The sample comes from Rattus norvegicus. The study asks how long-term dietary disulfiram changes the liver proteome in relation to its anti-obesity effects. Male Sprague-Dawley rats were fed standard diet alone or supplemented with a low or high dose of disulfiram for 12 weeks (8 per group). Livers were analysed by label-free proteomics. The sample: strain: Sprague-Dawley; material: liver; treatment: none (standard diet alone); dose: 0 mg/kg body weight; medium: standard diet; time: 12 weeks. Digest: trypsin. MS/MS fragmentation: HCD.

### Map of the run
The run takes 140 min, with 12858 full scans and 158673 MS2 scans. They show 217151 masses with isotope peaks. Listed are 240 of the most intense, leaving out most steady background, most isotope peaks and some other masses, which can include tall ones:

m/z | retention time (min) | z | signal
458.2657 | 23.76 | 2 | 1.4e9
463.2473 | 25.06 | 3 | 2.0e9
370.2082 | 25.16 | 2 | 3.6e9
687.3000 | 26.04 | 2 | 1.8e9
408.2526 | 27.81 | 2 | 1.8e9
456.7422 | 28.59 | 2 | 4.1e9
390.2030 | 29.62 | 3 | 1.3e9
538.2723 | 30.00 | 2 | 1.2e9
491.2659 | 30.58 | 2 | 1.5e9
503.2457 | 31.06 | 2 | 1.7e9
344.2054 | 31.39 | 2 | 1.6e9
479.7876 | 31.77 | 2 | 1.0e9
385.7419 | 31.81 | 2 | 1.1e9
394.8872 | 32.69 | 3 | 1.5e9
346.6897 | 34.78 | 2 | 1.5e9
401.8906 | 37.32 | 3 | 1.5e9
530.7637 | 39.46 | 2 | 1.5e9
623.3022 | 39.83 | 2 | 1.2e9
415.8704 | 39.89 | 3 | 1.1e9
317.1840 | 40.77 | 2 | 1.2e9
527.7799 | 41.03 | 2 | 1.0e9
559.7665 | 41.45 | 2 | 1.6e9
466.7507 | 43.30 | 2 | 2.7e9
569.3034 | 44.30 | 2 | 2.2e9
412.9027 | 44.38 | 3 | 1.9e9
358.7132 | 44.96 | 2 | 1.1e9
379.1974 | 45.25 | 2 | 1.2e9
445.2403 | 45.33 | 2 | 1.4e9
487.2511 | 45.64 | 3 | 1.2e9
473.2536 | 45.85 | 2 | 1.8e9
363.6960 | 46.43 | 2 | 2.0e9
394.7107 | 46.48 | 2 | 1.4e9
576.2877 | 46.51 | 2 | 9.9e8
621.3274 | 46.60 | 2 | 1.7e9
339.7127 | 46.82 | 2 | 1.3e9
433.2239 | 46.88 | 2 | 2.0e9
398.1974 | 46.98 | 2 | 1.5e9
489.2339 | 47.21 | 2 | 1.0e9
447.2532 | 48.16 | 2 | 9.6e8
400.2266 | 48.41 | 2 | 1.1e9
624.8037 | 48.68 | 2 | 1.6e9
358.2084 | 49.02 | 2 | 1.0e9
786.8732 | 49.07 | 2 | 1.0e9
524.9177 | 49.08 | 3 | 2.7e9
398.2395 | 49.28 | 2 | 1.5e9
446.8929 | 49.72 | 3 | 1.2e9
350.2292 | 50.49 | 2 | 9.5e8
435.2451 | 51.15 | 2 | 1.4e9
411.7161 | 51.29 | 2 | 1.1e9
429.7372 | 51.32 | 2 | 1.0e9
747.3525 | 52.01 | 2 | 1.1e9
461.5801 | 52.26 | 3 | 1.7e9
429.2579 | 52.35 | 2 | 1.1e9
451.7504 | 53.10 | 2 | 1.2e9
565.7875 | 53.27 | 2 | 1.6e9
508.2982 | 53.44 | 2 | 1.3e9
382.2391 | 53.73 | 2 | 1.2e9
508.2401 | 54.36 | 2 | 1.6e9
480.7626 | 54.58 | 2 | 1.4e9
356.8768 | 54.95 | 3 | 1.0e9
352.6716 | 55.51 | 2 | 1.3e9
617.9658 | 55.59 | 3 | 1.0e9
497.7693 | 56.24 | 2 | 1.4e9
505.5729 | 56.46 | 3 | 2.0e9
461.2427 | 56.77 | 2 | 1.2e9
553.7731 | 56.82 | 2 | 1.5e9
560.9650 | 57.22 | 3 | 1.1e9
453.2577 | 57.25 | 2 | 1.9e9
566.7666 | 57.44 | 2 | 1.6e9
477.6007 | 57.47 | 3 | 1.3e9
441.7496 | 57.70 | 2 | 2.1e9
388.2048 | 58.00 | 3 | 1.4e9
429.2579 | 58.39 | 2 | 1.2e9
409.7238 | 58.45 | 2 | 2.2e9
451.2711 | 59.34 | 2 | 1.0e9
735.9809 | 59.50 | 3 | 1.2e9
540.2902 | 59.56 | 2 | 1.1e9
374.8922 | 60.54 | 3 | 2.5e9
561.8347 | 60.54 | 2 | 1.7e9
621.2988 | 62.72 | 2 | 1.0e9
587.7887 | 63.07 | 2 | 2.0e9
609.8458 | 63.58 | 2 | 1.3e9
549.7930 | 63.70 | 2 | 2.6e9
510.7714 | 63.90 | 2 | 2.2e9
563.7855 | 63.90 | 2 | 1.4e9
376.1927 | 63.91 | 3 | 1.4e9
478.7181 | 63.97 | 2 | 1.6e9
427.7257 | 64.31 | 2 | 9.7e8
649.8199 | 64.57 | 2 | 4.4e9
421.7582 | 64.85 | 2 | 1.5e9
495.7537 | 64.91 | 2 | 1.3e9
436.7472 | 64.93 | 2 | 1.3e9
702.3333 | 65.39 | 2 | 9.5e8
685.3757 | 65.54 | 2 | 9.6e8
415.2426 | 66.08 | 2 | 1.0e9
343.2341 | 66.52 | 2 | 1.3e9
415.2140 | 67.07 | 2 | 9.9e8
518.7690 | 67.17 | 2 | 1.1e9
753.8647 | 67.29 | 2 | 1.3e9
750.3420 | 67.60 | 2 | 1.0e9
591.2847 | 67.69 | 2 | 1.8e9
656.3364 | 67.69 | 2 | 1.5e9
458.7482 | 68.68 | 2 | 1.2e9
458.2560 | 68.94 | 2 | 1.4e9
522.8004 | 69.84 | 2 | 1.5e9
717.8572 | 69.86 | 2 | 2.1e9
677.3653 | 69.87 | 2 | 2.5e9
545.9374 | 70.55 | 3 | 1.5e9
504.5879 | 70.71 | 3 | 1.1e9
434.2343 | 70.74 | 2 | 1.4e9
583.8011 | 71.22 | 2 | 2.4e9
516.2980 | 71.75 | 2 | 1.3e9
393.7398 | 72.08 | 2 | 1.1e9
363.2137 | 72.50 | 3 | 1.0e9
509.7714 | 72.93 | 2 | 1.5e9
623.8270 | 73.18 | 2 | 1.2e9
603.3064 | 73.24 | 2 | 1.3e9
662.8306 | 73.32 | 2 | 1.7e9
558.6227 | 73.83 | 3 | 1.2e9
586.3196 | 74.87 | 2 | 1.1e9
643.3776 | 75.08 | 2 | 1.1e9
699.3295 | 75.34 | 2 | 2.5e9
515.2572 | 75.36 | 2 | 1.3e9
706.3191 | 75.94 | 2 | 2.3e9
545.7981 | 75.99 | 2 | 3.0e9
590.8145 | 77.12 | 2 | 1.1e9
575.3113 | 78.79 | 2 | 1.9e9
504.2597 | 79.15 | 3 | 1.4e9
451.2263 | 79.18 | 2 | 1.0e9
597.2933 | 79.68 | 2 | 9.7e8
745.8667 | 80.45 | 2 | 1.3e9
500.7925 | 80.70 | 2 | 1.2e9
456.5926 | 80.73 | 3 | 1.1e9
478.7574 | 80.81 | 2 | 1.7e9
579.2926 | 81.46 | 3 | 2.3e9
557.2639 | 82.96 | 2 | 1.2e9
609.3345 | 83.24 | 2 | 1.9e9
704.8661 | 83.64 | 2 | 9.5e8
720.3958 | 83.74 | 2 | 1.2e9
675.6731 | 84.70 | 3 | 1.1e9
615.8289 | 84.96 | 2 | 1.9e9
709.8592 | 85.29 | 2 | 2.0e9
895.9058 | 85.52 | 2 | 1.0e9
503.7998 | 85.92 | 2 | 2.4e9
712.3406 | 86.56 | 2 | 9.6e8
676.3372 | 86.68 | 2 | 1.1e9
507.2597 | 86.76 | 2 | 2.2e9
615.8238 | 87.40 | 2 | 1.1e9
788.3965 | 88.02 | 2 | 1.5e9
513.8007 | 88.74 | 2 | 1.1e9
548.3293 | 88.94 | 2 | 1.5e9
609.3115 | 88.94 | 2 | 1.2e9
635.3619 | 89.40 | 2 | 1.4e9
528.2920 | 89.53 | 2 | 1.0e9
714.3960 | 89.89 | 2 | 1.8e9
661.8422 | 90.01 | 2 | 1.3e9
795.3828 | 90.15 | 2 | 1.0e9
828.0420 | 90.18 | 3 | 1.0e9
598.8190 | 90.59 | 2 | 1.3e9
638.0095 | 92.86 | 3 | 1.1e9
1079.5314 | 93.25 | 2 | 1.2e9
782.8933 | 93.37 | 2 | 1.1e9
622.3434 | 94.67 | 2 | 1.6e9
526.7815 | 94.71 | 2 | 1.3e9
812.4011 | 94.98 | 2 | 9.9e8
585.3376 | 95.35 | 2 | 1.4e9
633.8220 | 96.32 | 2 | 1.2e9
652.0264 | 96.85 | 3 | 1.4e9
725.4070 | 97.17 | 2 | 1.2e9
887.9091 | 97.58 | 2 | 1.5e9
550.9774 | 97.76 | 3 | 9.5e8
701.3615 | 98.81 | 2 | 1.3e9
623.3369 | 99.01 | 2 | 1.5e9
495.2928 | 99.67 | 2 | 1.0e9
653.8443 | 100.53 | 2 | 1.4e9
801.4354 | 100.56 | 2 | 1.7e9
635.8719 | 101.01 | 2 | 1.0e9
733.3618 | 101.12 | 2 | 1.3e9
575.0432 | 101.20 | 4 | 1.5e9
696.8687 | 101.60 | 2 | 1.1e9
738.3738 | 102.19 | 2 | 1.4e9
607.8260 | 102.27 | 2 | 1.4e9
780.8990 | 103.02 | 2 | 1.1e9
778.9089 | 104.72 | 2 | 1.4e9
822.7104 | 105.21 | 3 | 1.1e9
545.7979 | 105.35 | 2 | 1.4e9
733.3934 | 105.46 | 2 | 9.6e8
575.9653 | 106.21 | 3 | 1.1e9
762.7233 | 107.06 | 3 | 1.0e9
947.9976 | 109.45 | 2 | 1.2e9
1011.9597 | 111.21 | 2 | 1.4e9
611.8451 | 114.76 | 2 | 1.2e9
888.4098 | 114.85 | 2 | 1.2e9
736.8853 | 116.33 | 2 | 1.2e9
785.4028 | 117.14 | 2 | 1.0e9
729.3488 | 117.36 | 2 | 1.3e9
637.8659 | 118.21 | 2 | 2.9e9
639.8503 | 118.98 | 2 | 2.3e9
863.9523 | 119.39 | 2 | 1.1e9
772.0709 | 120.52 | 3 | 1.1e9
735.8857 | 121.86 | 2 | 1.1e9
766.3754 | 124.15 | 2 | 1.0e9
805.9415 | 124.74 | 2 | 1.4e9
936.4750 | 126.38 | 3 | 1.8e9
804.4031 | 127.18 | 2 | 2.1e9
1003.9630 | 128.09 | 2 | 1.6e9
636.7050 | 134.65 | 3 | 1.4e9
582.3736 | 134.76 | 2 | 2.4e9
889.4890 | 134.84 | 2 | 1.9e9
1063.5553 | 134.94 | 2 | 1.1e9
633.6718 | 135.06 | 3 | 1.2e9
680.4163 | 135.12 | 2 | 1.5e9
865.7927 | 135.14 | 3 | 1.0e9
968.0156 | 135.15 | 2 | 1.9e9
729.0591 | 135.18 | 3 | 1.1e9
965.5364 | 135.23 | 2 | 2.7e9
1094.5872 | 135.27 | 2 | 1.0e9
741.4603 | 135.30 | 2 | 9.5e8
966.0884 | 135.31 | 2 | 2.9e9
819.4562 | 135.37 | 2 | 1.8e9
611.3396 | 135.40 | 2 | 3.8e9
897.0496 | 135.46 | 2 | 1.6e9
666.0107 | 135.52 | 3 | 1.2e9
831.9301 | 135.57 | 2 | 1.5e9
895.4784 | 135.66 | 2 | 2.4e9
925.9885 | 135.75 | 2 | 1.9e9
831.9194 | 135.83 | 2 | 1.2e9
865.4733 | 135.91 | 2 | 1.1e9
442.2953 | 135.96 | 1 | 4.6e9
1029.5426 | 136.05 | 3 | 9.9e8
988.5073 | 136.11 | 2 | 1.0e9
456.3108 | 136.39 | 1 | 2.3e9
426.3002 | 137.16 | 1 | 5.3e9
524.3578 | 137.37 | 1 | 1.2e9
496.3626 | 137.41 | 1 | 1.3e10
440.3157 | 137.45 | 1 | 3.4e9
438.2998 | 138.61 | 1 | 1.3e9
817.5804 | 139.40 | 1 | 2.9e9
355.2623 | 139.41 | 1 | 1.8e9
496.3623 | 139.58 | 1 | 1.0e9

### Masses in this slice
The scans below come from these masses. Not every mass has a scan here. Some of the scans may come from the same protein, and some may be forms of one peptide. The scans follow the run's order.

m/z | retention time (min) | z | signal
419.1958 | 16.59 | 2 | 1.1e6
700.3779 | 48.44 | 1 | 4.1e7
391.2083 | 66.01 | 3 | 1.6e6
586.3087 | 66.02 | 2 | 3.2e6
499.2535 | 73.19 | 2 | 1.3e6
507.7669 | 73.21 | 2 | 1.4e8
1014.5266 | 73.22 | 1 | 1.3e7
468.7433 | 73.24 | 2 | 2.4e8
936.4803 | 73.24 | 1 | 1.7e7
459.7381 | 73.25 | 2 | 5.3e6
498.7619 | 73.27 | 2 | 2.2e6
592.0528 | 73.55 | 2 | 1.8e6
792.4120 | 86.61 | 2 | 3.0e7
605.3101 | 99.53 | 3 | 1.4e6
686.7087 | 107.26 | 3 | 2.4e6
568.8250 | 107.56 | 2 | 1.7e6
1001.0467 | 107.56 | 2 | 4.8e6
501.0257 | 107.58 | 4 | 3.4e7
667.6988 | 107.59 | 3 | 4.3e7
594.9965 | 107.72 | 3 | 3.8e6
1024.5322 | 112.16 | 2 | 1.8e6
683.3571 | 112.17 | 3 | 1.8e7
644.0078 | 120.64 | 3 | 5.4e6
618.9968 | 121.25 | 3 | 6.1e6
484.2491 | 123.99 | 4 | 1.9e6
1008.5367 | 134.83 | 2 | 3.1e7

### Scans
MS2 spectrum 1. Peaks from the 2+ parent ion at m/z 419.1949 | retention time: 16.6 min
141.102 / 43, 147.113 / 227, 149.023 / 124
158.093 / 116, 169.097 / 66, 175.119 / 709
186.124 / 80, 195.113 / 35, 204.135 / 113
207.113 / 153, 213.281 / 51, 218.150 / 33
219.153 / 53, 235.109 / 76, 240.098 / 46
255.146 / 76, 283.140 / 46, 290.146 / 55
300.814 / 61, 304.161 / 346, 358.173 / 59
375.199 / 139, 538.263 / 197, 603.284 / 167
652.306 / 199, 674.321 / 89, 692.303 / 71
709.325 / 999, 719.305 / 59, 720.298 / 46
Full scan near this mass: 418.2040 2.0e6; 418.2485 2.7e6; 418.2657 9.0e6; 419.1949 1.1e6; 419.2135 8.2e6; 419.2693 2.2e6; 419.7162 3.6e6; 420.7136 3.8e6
Ions assigned: 175.119 y1, 304.161 y2, 375.199 y3, 538.263 y4, 652.306 y5, 709.325 y6, 358.173 y3-NH3, 692.303 y6-NH3, 158.093 a2, 207.113 int YA-CO, 235.109 int YA
Proposed peptide: QGNYAER
Assignment confidence: 99%
Could also be: none in contention
Source protein: Histone H2A type 4 (Q00728)

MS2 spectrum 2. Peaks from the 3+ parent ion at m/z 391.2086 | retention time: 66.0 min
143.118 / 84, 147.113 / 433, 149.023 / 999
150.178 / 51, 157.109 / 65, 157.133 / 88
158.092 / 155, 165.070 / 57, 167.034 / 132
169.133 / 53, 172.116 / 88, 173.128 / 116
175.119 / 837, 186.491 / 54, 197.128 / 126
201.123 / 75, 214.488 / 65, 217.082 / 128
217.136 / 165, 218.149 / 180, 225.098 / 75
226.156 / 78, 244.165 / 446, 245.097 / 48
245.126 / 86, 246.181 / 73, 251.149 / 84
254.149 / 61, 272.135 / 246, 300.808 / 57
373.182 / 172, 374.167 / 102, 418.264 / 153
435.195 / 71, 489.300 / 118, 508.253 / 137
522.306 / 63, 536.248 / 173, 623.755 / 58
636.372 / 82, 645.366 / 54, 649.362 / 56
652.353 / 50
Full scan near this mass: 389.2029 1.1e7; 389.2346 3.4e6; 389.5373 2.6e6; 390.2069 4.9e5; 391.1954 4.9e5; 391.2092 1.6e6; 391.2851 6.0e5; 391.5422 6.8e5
Ions assigned: 147.113 y1, 218.149 y2, 418.264 y4, 489.300 y5, 636.372 y6, 508.253 y9²⁺, 272.135 b2, 373.182 b3, 536.248 b4, 201.123 y2-NH3
Proposed peptide: RN[Deamidated]TYFASIAK
Assignment confidence: 99%
Could also be: none in contention
Source protein: Medium-chain specific acyl-CoA dehydrogenase, mitochondrial (Acadm, P08503)

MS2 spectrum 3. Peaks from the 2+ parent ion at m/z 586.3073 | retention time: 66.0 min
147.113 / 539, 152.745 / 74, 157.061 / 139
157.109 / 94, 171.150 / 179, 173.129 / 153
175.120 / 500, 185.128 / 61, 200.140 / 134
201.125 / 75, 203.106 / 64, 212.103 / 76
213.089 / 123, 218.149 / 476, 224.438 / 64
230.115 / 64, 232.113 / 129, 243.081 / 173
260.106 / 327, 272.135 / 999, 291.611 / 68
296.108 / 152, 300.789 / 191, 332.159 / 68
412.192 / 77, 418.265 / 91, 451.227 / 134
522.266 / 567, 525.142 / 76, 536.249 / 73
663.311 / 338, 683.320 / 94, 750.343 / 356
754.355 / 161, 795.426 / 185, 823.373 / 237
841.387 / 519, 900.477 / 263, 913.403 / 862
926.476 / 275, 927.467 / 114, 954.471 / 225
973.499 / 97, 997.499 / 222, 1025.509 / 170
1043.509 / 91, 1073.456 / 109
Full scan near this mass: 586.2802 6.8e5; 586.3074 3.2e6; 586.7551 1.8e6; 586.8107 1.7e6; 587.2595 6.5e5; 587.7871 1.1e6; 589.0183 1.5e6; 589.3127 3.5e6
The same neutral mass as scan 2, in a different charge state and at about the same time. The peaks in common include that scan's b2, b4, y1, y2 and y4.
Ions assigned: 147.113 y1, 218.149 y2, 418.265 y4, 900.477 y8, 272.135 b2, 536.249 b4, 683.320 b5, 754.355 b6, 841.387 b7, 954.471 b8, 1025.509 b9, 200.140 y2-H2O, 201.125 y2-NH3, 997.499 y9-H2O, 823.373 b7-H2O, 412.192 b7-H2O²⁺, 926.476 a8, 185.128 int IA
Proposed peptide: RN[Deamidated]TYFASIAK
Assignment confidence: 99%
Could also be: none in contention
Source protein: Medium-chain specific acyl-CoA dehydrogenase, mitochondrial (Acadm, P08503)

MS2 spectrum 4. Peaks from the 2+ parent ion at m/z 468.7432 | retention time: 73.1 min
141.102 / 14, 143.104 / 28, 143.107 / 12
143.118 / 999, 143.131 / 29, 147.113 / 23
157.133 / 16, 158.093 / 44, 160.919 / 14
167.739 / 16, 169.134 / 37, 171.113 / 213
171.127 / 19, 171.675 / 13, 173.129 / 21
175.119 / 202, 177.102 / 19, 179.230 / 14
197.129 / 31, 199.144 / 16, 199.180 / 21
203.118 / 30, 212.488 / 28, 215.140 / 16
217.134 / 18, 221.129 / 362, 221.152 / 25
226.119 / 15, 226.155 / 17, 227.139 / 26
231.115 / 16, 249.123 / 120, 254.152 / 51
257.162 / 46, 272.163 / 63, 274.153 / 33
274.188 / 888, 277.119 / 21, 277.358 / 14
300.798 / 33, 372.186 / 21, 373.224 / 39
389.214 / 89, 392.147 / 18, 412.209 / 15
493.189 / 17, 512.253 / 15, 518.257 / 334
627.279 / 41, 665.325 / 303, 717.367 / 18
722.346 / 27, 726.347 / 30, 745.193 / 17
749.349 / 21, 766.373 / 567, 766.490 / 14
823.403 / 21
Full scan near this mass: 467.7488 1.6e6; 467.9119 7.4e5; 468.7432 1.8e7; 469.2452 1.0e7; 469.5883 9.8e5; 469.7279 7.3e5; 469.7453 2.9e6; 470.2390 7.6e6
Ions assigned: 175.119 y1, 274.188 y2, 389.214 y3, 518.257 y4, 665.325 y5, 766.373 y6, 171.113 b2, 272.163 b3, 158.093 y1-NH3, 257.162 y2-NH3, 372.186 y3-NH3, 749.349 y6-NH3, 254.152 b3-H2O, 143.118 a2, 197.129 int IT-H2O, 215.140 int IT, 221.129 int TF-CO, 231.115 int TF-H2O, 249.123 int TF, 277.119 int FE, 392.147 int FED, 493.189 int TFED
Proposed peptide: GITFEDVR
Assignment confidence: 99%
Could also be: none in contention
Source protein: Medium-chain specific acyl-CoA dehydrogenase, mitochondrial (Acadm, P08503)

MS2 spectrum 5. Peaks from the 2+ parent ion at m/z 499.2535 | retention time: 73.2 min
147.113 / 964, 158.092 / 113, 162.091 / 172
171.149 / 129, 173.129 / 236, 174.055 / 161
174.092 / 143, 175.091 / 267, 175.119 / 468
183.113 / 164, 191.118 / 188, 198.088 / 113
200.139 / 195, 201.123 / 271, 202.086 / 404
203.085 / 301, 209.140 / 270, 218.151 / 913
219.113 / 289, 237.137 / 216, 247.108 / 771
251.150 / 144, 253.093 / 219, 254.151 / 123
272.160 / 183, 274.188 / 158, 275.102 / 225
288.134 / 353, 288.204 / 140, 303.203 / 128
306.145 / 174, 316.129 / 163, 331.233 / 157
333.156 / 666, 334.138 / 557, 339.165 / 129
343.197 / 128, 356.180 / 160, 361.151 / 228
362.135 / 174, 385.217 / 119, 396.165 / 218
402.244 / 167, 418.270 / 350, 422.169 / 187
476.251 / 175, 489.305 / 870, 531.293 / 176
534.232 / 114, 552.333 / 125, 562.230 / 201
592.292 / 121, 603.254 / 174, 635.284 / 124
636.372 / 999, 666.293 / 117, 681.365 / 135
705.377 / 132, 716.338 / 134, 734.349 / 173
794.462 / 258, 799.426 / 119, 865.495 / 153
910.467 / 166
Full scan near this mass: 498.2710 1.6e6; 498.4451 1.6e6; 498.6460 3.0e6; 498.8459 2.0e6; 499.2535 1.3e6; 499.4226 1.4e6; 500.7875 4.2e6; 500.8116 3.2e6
Against scan 3, this peptide measures about 174.11 Da lighter. Recurring here: that scan's y1, y2 and y4. Shifted by that mass: that scan's b4 to 362.135 (b3 here).
Ions assigned: 147.113 y1, 218.151 y2, 331.233 y3, 418.270 y4, 489.305 y5, 636.372 y6, 799.426 y7, 362.135 b3, 200.139 y2-H2O, 201.123 y2-NH3, 562.230 b5-H2O, 334.138 a3, 254.151 int ASI-H2O, 272.160 int ASI, 288.134 int FAS-H2O, 306.145 int FAS, 343.197 int ASIA
Proposed peptide: N[Ammonia-loss]TYFASIAK
Assignment confidence: 70%
Could also be: none in contention
Source protein: Medium-chain specific acyl-CoA dehydrogenase, mitochondrial (Acadm, P08503), if the peptide is right

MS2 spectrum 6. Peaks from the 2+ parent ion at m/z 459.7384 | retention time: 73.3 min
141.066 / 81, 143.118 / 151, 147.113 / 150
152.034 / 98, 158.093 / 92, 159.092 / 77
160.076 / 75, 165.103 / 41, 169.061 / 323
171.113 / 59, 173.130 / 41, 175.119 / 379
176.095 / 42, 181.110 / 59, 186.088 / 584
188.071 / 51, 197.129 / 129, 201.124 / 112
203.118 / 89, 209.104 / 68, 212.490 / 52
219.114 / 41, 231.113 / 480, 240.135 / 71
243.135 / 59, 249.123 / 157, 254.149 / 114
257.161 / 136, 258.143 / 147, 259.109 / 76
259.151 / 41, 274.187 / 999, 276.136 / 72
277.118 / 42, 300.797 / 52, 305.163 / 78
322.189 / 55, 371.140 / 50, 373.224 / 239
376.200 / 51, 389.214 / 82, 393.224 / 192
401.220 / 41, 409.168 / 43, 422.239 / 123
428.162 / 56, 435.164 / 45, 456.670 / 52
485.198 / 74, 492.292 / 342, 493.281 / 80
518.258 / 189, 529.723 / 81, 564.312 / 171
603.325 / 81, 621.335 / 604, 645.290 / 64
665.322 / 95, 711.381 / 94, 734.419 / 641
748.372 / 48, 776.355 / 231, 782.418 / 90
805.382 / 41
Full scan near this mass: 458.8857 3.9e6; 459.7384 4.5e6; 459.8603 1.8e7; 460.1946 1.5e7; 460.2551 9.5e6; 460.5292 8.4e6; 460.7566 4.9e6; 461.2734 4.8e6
Relative to scan 4, the neutral mass is about 18.01 Da lighter. The peaks in common include scan 4's b2, y1, y2, y3, y4 and y5. Moved by the same mass: scan 4's b3 to 254.149, y6 to 748.372.
Ions assigned: 175.119 y1, 274.187 y2, 389.214 y3, 518.258 y4, 665.322 y5, 748.372 y6, 171.113 b2, 254.149 b3, 401.220 b4, 645.290 b6, 158.093 y1-NH3, 257.161 y2-NH3, 143.118 a2, 373.224 a4
Proposed peptide: GIT[Dehydrated]FEDVR
Assignment confidence: 90%
Could also be: none in contention
Source protein: Medium-chain specific acyl-CoA dehydrogenase, mitochondrial (Acadm, P08503)

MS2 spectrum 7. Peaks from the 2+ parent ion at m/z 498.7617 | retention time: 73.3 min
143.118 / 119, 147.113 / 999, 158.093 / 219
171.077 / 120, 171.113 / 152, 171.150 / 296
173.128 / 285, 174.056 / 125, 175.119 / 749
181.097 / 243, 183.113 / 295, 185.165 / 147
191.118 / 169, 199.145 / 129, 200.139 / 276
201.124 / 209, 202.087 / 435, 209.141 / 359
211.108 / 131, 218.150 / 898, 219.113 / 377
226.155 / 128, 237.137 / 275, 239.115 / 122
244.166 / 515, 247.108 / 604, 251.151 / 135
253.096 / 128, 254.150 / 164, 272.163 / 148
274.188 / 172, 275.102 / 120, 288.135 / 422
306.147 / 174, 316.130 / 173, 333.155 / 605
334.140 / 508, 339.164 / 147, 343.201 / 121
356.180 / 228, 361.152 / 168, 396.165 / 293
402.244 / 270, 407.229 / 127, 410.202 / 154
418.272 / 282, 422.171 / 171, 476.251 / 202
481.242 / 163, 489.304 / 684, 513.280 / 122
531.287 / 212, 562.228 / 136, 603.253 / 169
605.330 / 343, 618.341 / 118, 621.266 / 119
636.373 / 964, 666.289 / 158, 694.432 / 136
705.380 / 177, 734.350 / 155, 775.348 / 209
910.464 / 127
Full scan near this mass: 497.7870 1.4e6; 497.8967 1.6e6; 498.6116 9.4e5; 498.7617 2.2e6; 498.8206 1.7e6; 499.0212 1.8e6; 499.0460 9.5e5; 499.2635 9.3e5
Relative to scan 3, the neutral mass is about 175.09 Da lighter. Recurring here: that scan's y1 and y2. Moved by the same mass: that scan's b4 to 361.152 (b3 here), b7 to 666.289 (b6 here).
Ions assigned: 147.113 y1, 218.150 y2, 489.304 y5, 636.373 y6, 361.152 b3, 666.289 b6, 200.139 y2-H2O, 201.124 y2-NH3, 562.228 b5-NH3, 333.155 a3, 254.150 int ASI-H2O, 272.163 int ASI, 288.135 int FAS-H2O, 306.147 int FAS, 343.201 int ASIA
Proposed peptide: NT[Dehydrated]YFASIAK
Assignment confidence: 85%
Could also be: none in contention
Source protein: Medium-chain specific acyl-CoA dehydrogenase, mitochondrial (Acadm, P08503)

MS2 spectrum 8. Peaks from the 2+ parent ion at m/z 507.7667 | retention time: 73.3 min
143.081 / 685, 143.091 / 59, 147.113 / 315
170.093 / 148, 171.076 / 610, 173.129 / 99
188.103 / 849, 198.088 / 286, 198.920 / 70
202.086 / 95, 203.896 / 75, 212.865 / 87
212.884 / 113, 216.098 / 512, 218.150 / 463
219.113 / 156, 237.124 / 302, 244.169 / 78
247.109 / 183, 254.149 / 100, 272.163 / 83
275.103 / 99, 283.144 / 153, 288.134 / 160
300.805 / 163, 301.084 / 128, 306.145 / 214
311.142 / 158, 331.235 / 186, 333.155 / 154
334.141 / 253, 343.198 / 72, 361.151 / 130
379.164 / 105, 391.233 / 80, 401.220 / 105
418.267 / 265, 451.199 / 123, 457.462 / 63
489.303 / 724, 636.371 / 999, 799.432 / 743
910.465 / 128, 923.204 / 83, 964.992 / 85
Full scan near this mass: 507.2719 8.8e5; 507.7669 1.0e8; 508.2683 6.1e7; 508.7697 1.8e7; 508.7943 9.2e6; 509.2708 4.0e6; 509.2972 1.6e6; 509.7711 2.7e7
Against scan 7, the neutral mass is about 18.01 Da heavier. Shared peaks include that scan's y1, y2, y5 and y6. Moved by the same mass: scan 7's b3 to 379.164.
Ions assigned: 147.113 y1, 218.150 y2, 331.235 y3, 418.267 y4, 489.303 y5, 636.371 y6, 799.432 y7, 216.098 b2, 379.164 b3, 198.088 b2-H2O, 361.151 b3-H2O, 188.103 a2, 219.113 int FA, 254.149 int ASI-H2O, 272.163 int ASI, 283.144 int YF-CO, 288.134 int FAS-H2O, 306.145 int FAS, 311.142 int YF, 343.198 int ASIA
Proposed peptide: NTYFASIAK
Assignment confidence: 99%
Could also be: none in contention
Source protein: Medium-chain specific acyl-CoA dehydrogenase, mitochondrial (Acadm, P08503)

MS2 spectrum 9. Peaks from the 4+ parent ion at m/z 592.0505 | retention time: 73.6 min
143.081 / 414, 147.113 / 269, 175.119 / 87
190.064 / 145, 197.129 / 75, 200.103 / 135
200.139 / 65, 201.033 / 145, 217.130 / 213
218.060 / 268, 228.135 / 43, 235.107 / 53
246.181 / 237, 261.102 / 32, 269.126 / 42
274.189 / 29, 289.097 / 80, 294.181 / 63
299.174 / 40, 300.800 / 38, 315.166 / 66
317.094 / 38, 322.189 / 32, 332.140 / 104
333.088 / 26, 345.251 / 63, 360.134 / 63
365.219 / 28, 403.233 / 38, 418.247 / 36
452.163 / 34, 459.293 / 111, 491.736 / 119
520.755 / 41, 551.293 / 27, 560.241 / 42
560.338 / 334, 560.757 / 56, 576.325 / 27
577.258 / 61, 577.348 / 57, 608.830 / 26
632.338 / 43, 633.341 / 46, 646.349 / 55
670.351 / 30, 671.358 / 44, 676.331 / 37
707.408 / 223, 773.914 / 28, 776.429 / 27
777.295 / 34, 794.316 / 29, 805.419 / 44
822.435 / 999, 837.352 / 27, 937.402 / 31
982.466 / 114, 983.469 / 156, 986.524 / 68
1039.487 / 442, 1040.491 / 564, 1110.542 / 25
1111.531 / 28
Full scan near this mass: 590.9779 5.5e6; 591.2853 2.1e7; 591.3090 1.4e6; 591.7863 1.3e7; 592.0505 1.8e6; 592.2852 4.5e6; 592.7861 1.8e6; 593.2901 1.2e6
Ions assigned: no ion series assigned
Proposed peptide: none found
Some peaks fit a peptide that may have been co-isolated: AAGC[Carbamidomethyl]DFTNVVK (2+), giving 143.081 b2, 147.113 y1, 200.103 b3, 246.181 y2, 345.251 y3, 360.134 b4, 459.293 y4, 560.338 y5, 707.408 y6, 822.435 y7, 982.466 y8, 1039.487 y9

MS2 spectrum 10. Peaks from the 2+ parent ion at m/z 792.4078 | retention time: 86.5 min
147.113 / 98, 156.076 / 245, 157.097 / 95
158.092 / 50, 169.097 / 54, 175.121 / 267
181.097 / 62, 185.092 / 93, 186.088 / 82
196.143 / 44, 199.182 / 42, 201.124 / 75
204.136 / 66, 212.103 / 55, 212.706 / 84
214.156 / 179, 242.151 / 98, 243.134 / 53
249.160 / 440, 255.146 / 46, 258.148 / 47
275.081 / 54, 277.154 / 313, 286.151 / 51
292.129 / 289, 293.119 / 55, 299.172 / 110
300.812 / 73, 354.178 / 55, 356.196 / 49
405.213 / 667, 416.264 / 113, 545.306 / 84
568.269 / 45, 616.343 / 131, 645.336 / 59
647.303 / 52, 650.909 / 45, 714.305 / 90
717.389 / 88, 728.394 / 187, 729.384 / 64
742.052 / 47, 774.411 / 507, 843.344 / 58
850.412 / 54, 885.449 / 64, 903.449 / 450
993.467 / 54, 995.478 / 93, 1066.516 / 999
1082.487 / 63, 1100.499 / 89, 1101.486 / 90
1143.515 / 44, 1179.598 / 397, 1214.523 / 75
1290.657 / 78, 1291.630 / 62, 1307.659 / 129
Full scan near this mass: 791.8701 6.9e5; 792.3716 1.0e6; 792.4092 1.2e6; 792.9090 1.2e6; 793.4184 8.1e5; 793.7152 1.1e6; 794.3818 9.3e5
Ions assigned: 175.121 y1, 416.264 y3, 545.306 y4, 616.343 y5, 717.389 y6, 774.411 y7, 903.449 y8, 1066.516 y9, 1179.598 y10, 1307.659 y11, 277.154 b2, 405.213 b3, 158.092 y1-NH3, 286.151 y2-NH3, 885.449 y8-H2O, 645.336 y11-H2O²⁺, 249.160 a2, 214.156 int QI-CO, 242.151 int QI, 243.134 int Q[Deamidated]I, 292.129 int YQ
Proposed peptide: IYQIYEGTAQ[Deamidated]IQR
Assignment confidence: 95%
Could also be: IYQIYEGTAQIQ[Deamidated]R - 5%
Positional isomers that this scan does not fully resolve.
Source protein: Medium-chain specific acyl-CoA dehydrogenase, mitochondrial (Acadm, P08503)

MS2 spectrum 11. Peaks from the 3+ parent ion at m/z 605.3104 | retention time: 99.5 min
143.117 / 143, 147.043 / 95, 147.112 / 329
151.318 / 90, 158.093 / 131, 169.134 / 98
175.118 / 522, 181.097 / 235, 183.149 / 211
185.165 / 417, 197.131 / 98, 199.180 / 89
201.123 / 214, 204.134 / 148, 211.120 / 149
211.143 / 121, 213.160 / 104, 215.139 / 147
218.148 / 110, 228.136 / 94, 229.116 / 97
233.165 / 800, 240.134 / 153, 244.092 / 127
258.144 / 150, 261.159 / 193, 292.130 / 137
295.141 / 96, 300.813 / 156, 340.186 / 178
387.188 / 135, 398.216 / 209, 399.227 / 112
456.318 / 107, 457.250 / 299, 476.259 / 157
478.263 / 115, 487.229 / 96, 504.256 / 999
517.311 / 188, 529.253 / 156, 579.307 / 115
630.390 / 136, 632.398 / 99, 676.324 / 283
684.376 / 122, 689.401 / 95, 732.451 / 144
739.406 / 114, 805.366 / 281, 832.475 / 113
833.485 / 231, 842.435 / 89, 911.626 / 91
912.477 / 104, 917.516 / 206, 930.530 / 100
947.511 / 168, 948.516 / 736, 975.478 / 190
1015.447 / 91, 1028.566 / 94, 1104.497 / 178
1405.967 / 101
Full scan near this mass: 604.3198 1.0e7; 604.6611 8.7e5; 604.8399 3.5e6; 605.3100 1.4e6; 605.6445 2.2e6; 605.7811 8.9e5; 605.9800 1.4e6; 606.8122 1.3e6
Ions assigned: 147.112 y1, 204.134 y2, 398.216 y4, 529.253 y5, 676.324 y6, 805.366 y7, 975.478 y9, 1104.497 y10, 258.144 b2, 387.188 b3, 240.134 b2-H2O, 579.307 b5-H2O
Proposed peptide: EKEIPIEGLEFMGHGK
Assignment confidence: 99%
Could also be: none in contention
Source protein: RCG21156 (Triap1, A6J1U8)

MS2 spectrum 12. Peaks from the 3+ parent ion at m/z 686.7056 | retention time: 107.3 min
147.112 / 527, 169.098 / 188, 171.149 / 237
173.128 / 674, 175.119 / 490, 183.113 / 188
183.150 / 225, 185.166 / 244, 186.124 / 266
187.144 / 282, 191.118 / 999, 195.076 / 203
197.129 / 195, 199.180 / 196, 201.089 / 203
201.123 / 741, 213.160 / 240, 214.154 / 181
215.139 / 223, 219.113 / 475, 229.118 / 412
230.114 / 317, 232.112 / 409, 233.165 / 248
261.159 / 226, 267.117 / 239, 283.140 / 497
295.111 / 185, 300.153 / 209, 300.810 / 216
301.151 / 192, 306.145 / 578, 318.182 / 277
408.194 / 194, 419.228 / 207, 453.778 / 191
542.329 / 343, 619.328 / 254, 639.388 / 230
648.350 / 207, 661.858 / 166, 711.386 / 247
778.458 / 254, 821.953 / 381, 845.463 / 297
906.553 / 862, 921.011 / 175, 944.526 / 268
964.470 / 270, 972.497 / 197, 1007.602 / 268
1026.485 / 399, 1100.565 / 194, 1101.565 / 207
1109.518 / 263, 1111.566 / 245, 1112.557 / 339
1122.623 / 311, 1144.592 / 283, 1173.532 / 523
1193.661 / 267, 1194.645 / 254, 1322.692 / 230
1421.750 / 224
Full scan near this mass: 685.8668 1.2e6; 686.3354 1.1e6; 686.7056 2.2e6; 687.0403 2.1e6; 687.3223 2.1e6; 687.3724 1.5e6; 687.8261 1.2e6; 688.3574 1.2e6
Ions assigned: 147.112 y1, 639.388 y5, 906.553 y8, 453.778 y8²⁺, 1007.602 y9, 1122.623 y10, 1193.661 y11, 1322.692 y12, 661.858 y12²⁺, 1421.750 y13, 711.386 y13²⁺, 219.113 b2, 619.328 b6-H2O, 191.118 a2, 300.153 int VEA, 306.145 int FTG, 318.182 int GFI, 419.228 int TGFI
Proposed peptide: AFTGFIVEADTPGIH[Carbamidomethyl]IGKK
Assignment confidence: 40%
Could also be: AFTGFIVEADTPGIHIGK[Carbamidomethyl]K - 30%
Positional isomers that this scan does not fully resolve.
Source protein: Medium-chain specific acyl-CoA dehydrogenase, mitochondrial (Acadm, P08503), if the peptide is right

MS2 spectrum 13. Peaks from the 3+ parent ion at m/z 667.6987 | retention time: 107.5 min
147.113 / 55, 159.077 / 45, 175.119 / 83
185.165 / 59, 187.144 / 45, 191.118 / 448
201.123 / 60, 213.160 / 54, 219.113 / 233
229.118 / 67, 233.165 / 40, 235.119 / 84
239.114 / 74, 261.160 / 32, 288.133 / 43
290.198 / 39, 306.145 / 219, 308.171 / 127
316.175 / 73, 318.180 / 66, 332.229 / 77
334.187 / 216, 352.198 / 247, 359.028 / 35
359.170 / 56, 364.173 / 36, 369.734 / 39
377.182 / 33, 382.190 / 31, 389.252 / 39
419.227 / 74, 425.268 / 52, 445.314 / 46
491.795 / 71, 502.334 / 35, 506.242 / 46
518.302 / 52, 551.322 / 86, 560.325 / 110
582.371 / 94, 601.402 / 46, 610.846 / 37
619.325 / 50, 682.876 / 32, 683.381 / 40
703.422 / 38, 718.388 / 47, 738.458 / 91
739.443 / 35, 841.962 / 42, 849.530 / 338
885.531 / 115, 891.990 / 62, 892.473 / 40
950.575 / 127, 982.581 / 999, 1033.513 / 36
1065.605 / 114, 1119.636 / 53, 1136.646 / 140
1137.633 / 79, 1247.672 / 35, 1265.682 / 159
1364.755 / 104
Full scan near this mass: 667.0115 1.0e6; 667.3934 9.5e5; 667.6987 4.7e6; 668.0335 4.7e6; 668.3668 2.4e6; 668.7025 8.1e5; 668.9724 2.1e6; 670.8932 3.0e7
Ions assigned: 147.113 y1, 332.229 y3, 445.314 y4, 582.371 y5, 849.530 y8, 425.268 y8²⁺, 950.575 y9, 1065.605 y10, 1136.646 y11, 1265.682 y12, 1364.755 y13, 682.876 y13²⁺, 891.990 y17²⁺, 219.113 b2, 377.182 b4, 1247.672 y12-H2O, 359.170 b4-H2O, 506.242 b5-H2O, 619.325 b6-H2O, 718.388 b7-H2O, 191.118 a2, 288.133 int FTG-H2O, 306.145 int FTG, 308.171 int GIH, 318.180 int GFI, 419.227 int TGFI, 683.381 y13²⁺ iso1
Proposed peptide: AFTGFIVEADTPGIHIGKK
Assignment confidence: 99%
Could also be: none in contention
Source protein: Medium-chain specific acyl-CoA dehydrogenase, mitochondrial (Acadm, P08503)

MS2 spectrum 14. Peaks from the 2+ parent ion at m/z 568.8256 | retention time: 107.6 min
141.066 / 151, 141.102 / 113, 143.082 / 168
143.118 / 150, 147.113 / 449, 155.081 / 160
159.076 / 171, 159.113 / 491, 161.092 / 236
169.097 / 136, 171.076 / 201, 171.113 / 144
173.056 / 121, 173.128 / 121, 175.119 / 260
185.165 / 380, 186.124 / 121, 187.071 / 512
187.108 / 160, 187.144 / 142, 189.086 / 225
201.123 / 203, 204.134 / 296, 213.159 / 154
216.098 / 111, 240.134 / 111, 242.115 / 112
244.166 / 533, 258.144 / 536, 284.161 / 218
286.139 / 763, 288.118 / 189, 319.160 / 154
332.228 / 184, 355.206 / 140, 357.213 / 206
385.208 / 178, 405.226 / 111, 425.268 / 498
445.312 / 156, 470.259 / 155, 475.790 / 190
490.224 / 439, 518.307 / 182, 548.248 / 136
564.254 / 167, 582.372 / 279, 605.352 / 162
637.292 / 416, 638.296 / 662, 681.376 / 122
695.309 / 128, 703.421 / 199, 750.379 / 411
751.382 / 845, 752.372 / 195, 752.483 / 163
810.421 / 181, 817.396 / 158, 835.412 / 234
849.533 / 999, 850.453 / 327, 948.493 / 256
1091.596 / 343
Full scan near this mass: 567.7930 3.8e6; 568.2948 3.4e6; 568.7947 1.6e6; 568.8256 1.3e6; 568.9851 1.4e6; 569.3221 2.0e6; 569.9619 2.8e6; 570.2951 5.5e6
Relative to scan 13, this peptide measures about 864.44 Da lighter. The two peak together, so the shorter may have broken off the longer in the ion source. Shared peaks include that scan's y1, y3, y4, y5, y8 and y8²⁺.
Ions assigned: 147.113 y1, 332.228 y3, 445.312 y4, 582.372 y5, 752.483 y7, 849.533 y8, 425.268 y8²⁺, 475.790 y9²⁺, 187.071 b2, 288.118 b3, 159.076 a2, 405.226 int PGIH, 518.307 int PGIHI
Proposed peptide: ADTPGIHIGKK
Assignment confidence: 95%
Could also be: none in contention
Source protein: Medium-chain specific acyl-CoA dehydrogenase, mitochondrial (Acadm, P08503)

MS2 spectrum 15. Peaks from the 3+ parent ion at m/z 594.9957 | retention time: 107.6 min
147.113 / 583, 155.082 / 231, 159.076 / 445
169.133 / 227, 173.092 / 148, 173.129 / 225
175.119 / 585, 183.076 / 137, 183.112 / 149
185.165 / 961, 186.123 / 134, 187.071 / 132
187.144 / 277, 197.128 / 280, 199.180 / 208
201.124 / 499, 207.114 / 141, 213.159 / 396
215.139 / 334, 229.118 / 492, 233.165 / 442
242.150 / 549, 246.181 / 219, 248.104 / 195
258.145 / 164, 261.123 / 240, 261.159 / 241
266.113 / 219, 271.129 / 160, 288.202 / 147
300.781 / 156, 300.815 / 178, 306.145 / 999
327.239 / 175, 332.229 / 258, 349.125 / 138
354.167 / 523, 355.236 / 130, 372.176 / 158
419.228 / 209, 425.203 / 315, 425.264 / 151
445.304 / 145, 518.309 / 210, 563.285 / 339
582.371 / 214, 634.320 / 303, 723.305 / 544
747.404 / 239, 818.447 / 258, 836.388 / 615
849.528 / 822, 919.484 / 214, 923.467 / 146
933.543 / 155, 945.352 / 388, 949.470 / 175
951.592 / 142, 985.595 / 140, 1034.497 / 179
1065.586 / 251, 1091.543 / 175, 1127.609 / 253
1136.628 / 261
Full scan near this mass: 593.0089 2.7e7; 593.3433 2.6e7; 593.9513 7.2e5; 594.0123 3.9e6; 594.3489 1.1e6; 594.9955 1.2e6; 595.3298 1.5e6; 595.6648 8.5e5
Compared with scan 13, the neutral mass is about 218.11 Da lighter. Recurring here: that scan's y1, y3, y5, y8, y8²⁺ and y11. Shifted by that mass: that scan's b4 to 159.076 (b2 here).
Ions assigned: 147.113 y1, 332.229 y3, 582.371 y5, 849.528 y8, 425.264 y8²⁺, 1136.628 y11, 159.076 b2, 306.145 b3, 419.228 b4, 933.543 y9-NH3, 518.309 int PGIHI
Proposed peptide: TGFIVEADTPGIHIGKK
Assignment confidence: 99%
Could also be: none in contention
Source protein: Medium-chain specific acyl-CoA dehydrogenase, mitochondrial (Acadm, P08503)

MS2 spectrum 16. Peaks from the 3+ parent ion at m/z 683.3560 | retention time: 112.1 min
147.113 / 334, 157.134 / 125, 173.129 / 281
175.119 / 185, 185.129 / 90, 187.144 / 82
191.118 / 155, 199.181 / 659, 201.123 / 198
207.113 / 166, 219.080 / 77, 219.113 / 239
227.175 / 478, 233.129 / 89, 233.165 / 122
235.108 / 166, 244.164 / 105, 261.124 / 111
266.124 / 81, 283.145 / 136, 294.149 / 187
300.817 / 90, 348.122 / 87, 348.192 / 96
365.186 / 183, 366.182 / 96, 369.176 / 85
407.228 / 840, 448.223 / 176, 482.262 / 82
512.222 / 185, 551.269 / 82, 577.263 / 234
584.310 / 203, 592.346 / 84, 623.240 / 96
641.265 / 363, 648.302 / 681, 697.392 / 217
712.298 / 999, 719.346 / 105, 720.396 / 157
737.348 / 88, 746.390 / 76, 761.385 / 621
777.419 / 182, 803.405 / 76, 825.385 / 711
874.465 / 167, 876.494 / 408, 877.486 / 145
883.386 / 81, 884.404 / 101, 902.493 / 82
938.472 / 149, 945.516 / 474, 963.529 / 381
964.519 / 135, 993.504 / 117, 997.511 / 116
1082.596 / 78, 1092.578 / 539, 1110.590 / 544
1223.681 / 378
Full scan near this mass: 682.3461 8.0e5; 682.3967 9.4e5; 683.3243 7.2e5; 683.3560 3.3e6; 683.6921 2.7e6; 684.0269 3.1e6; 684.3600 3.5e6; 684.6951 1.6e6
Ions assigned: 147.113 y1, 294.149 y2, 365.186 y3, 512.222 y4, 641.265 y5, 712.298 y6, 825.385 y7, 938.472 y8, 227.175 b2, 592.346 b5, 720.396 b6, 777.419 b7, 876.494 b8, 963.529 b9, 482.262 b9²⁺, 1110.590 b10, 1223.681 b11, 448.223 y4-CH4SO, 577.263 y5-CH4SO, 648.302 y6-CH4SO, 761.385 y7-CH4SO, 874.465 y8-CH4SO, 945.516 b9-H2O, 1092.578 b10-H2O, 199.181 a2, 1082.596 a10, 157.134 int LA-CO, 185.129 int LA, 207.113 int SF-CO, 219.080 int M[Oxidation]A, 235.108 int SF, 266.124 int HQ, 348.122 int AEM[Oxidation], 348.192 int SFL
Proposed peptide: LLVEHQGVSFLLAEM[Oxidation]AM[Oxidation]K
Assignment confidence: 99%
Could also be: none in contention
Source protein: Medium-chain specific acyl-CoA dehydrogenase, mitochondrial (Acadm, P08503)

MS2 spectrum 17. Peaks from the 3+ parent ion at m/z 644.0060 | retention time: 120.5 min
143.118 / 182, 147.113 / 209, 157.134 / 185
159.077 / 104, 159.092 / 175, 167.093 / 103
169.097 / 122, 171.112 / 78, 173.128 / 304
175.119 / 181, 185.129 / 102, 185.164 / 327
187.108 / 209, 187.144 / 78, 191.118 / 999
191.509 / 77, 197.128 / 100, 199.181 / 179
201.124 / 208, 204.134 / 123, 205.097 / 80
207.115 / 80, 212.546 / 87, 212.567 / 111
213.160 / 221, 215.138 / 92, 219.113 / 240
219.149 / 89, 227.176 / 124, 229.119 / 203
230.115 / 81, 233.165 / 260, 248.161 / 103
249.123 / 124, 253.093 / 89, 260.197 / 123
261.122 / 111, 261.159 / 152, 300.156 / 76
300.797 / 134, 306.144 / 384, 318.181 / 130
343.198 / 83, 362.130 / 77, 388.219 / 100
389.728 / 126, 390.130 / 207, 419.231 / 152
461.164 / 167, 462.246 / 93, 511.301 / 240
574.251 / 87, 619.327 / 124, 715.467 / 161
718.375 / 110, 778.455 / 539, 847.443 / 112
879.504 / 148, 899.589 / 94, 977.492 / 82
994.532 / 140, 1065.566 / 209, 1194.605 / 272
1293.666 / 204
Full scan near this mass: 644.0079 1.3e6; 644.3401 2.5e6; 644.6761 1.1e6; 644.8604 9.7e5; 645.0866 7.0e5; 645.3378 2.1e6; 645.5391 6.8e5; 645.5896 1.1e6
Ions assigned: 147.113 y1, 204.134 y2, 511.301 y4, 778.455 y7, 389.728 y7²⁺, 879.504 y8, 994.532 y9, 1065.566 y10, 1194.605 y11, 1293.666 y12, 219.113 b2, 187.108 y2-NH3, 619.327 b6-H2O, 191.118 a2, 300.156 int VEA, 306.144 int FTG, 318.181 int GFI, 419.231 int TGFI, 462.246 int PGIH[Carbamidomethyl]
Proposed peptide: AFTGFIVEADTPGIH[Carbamidomethyl]IGK
Assignment confidence: 50%
Could also be: AFTGFIVEADTPGIHIGK[Carbamidomethyl] - 25%
Positional isomers that this scan does not fully resolve.
Source protein: Medium-chain specific acyl-CoA dehydrogenase, mitochondrial (Acadm, P08503), if the peptide is right

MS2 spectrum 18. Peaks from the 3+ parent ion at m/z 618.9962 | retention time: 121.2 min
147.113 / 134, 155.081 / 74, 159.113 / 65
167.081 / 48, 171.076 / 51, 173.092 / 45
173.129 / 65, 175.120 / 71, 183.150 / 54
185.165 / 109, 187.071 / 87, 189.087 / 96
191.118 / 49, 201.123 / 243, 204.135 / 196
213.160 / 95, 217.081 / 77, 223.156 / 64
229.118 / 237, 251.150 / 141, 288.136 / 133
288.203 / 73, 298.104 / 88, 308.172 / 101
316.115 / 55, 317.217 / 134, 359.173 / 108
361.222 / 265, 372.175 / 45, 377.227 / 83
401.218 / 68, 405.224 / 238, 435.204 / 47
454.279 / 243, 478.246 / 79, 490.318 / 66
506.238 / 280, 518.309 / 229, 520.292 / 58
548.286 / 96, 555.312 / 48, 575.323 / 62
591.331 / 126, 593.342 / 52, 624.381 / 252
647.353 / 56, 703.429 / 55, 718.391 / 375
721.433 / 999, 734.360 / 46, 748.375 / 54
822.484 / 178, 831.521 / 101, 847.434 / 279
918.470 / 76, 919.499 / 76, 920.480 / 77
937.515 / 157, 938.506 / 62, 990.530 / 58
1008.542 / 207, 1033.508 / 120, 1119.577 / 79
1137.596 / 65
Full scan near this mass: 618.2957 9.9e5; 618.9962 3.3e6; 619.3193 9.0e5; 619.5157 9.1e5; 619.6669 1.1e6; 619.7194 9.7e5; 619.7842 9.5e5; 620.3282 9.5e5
Ions assigned: 147.113 y1, 204.135 y2, 317.217 y3, 159.113 y3²⁺, 454.279 y4, 624.381 y6, 721.433 y7, 361.222 y7²⁺, 822.484 y8, 937.515 y9, 1008.542 y10, 1137.596 y11, 359.173 b4, 506.238 b5, 718.391 b7, 847.434 b8, 918.470 b9, 1033.508 b10, 919.499 y9-H2O, 920.480 y9-NH3, 990.530 y10-H2O, 1119.577 y11-H2O, 191.118 a2, 478.246 a5, 155.081 int PG, 185.165 int IV-CO, 187.071 int AD, 189.087 int DT-CO, 201.123 int VE-CO, 213.160 int IV, 217.081 int DT, 223.156 int IH-CO, 229.118 int VE, 251.150 int IH, 288.136 int FT[Dehydrated]G, 298.104 int EAD-H2O, 308.172 int GIH, 316.115 int EAD, 401.218 int T[Dehydrated]GFI, 405.224 int PGIH, 435.204 int FT[Dehydrated]GF, 518.309 int PGIHI
Proposed peptide: AFT[Dehydrated]GFIVEADTPGIHIGK
Assignment confidence: 80%
Could also be: none in contention
Source protein: Medium-chain specific acyl-CoA dehydrogenase, mitochondrial (Acadm, P08503), if the peptide is right

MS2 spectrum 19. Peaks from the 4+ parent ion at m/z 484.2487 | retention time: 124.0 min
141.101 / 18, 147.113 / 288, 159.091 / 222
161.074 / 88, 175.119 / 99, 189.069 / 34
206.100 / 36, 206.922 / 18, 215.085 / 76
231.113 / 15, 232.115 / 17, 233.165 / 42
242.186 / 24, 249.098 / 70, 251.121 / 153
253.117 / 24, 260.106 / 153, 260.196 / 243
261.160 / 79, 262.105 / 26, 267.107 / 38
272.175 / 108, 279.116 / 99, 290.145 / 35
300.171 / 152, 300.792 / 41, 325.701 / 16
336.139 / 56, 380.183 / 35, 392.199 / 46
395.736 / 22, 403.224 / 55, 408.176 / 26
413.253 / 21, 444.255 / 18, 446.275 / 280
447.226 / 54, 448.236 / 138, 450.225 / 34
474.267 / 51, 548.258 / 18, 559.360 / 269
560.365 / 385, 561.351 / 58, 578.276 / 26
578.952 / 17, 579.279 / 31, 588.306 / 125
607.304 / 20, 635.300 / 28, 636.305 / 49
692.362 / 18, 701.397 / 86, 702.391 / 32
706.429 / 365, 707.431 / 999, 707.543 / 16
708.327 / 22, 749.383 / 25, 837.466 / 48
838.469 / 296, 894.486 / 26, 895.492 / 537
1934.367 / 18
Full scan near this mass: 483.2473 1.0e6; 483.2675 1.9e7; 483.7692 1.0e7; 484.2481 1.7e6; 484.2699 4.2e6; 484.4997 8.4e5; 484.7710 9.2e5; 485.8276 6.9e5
Ions assigned: no ion series assigned
Proposed peptide: no peptide assigned
Some peaks fit a peptide that may have been co-isolated: AGMFLWIK (2+), giving 147.113 y1, 260.106 b3, 260.196 y2, 446.275 y3, 559.360 y4, 706.429 y5, 837.466 y6, 894.486 y7

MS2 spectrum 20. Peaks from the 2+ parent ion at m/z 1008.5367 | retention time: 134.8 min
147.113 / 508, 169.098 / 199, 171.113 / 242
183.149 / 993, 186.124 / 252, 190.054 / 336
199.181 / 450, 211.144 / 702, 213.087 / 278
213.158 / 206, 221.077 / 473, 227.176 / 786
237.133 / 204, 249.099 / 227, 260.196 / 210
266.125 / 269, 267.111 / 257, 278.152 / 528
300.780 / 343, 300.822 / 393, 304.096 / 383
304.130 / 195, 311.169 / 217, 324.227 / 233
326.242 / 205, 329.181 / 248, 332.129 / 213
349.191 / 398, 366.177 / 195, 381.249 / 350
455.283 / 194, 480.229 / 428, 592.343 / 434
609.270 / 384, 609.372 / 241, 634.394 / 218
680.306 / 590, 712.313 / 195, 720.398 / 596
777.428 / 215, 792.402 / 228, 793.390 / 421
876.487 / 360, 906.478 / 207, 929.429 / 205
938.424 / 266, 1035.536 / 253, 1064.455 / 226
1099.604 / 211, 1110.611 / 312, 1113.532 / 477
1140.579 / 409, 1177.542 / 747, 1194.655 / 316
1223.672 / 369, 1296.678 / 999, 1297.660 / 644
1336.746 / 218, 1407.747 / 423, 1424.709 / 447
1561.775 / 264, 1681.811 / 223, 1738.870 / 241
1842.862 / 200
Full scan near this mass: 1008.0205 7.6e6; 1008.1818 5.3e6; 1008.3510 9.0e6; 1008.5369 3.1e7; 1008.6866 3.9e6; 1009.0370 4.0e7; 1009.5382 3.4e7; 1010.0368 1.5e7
Against scan 16, the neutral mass is about 31.99 Da lighter. Recurring here: that scan's b2, b5, b6, b7, b8, b10, b11 and y1. Shifted by that mass: scan 16's y4 to 480.229, y5 to 609.270, y6 to 680.306, y7 to 793.390, y8 to 906.478.
Ions assigned: 147.113 y1, 278.152 y2, 349.191 y3, 480.229 y4, 609.270 y5, 680.306 y6, 793.390 y7, 906.478 y8, 1140.579 y10, 1296.678 y12, 1424.709 y13, 1561.775 y14, 227.176 b2, 326.242 b3, 455.283 b4, 592.343 b5, 720.398 b6, 777.428 b7, 876.487 b8, 1110.611 b10, 1223.672 b11, 1336.746 b12, 1035.536 y9-H2O, 199.181 a2, 213.158 int LV, 266.125 int HQ, 366.177 int VEH
Proposed peptide: LLVEHQGVSFLLAEMAMK
Assignment confidence: 99%
Could also be: none in contention
Source protein: Medium-chain specific acyl-CoA dehydrogenase, mitochondrial (Acadm, P08503)

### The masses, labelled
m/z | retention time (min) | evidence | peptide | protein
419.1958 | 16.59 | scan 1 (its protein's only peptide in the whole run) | QGNYAER | Histone H2A type 4 (Q00728) (rests on one peptide)
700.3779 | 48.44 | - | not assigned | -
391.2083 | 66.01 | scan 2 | RN[Deamidated]TYFASIAK | Acadm
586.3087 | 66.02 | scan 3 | RN[Deamidated]TYFASIAK | Acadm
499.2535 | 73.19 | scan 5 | N[Ammonia-loss]TYFASIAK (uncertain) | Acadm, if the peptide is right
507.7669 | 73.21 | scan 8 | NTYFASIAK | Acadm
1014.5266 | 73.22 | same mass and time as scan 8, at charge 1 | NTYFASIAK | Acadm
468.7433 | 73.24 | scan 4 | GITFEDVR | Acadm
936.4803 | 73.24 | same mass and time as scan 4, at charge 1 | GITFEDVR | Acadm
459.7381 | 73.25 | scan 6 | GIT[Dehydrated]FEDVR | Acadm
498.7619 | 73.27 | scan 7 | NT[Dehydrated]YFASIAK | Acadm
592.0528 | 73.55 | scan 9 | not assigned | -
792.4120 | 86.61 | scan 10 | IYQIYEGTAQ[Deamidated]IQR (site uncertain) | Acadm
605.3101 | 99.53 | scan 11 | EKEIPIEGLEFMGHGK | Triap1
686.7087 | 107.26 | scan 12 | AFTGFIVEADTPGIH[Carbamidomethyl]IGKK (only a guess) | Acadm, if the peptide is right
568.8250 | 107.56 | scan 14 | ADTPGIHIGKK | Acadm
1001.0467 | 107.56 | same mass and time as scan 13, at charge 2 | AFTGFIVEADTPGIHIGKK | Acadm
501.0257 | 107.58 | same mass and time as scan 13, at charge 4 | AFTGFIVEADTPGIHIGKK | Acadm
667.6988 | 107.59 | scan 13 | AFTGFIVEADTPGIHIGKK | Acadm
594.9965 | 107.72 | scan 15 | TGFIVEADTPGIHIGKK | Acadm
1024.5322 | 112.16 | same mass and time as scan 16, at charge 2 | LLVEHQGVSFLLAEM[Oxidation]AM[Oxidation]K | Acadm
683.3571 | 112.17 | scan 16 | LLVEHQGVSFLLAEM[Oxidation]AM[Oxidation]K | Acadm
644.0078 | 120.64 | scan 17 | AFTGFIVEADTPGIH[Carbamidomethyl]IGK (only a guess) | Acadm, if the peptide is right
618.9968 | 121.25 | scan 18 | AFT[Dehydrated]GFIVEADTPGIHIGK (uncertain) | Acadm, if the peptide is right
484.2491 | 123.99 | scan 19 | not assigned | -
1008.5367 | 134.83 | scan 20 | LLVEHQGVSFLLAEMAMK | Acadm

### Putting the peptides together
- Scans 2, 3, 4, 6, 7, 8, 10, 13, 14, 15, 16 and 20: 8 peptides of Medium-chain specific acyl-CoA dehydrogenase, mitochondrial (Acadm, P08503). These scans cover residues 218-236, 249-256, 312-329, 349-358 and 396-408 of its 421 residues. Scans 5, 12, 17 and 18 may belong here too.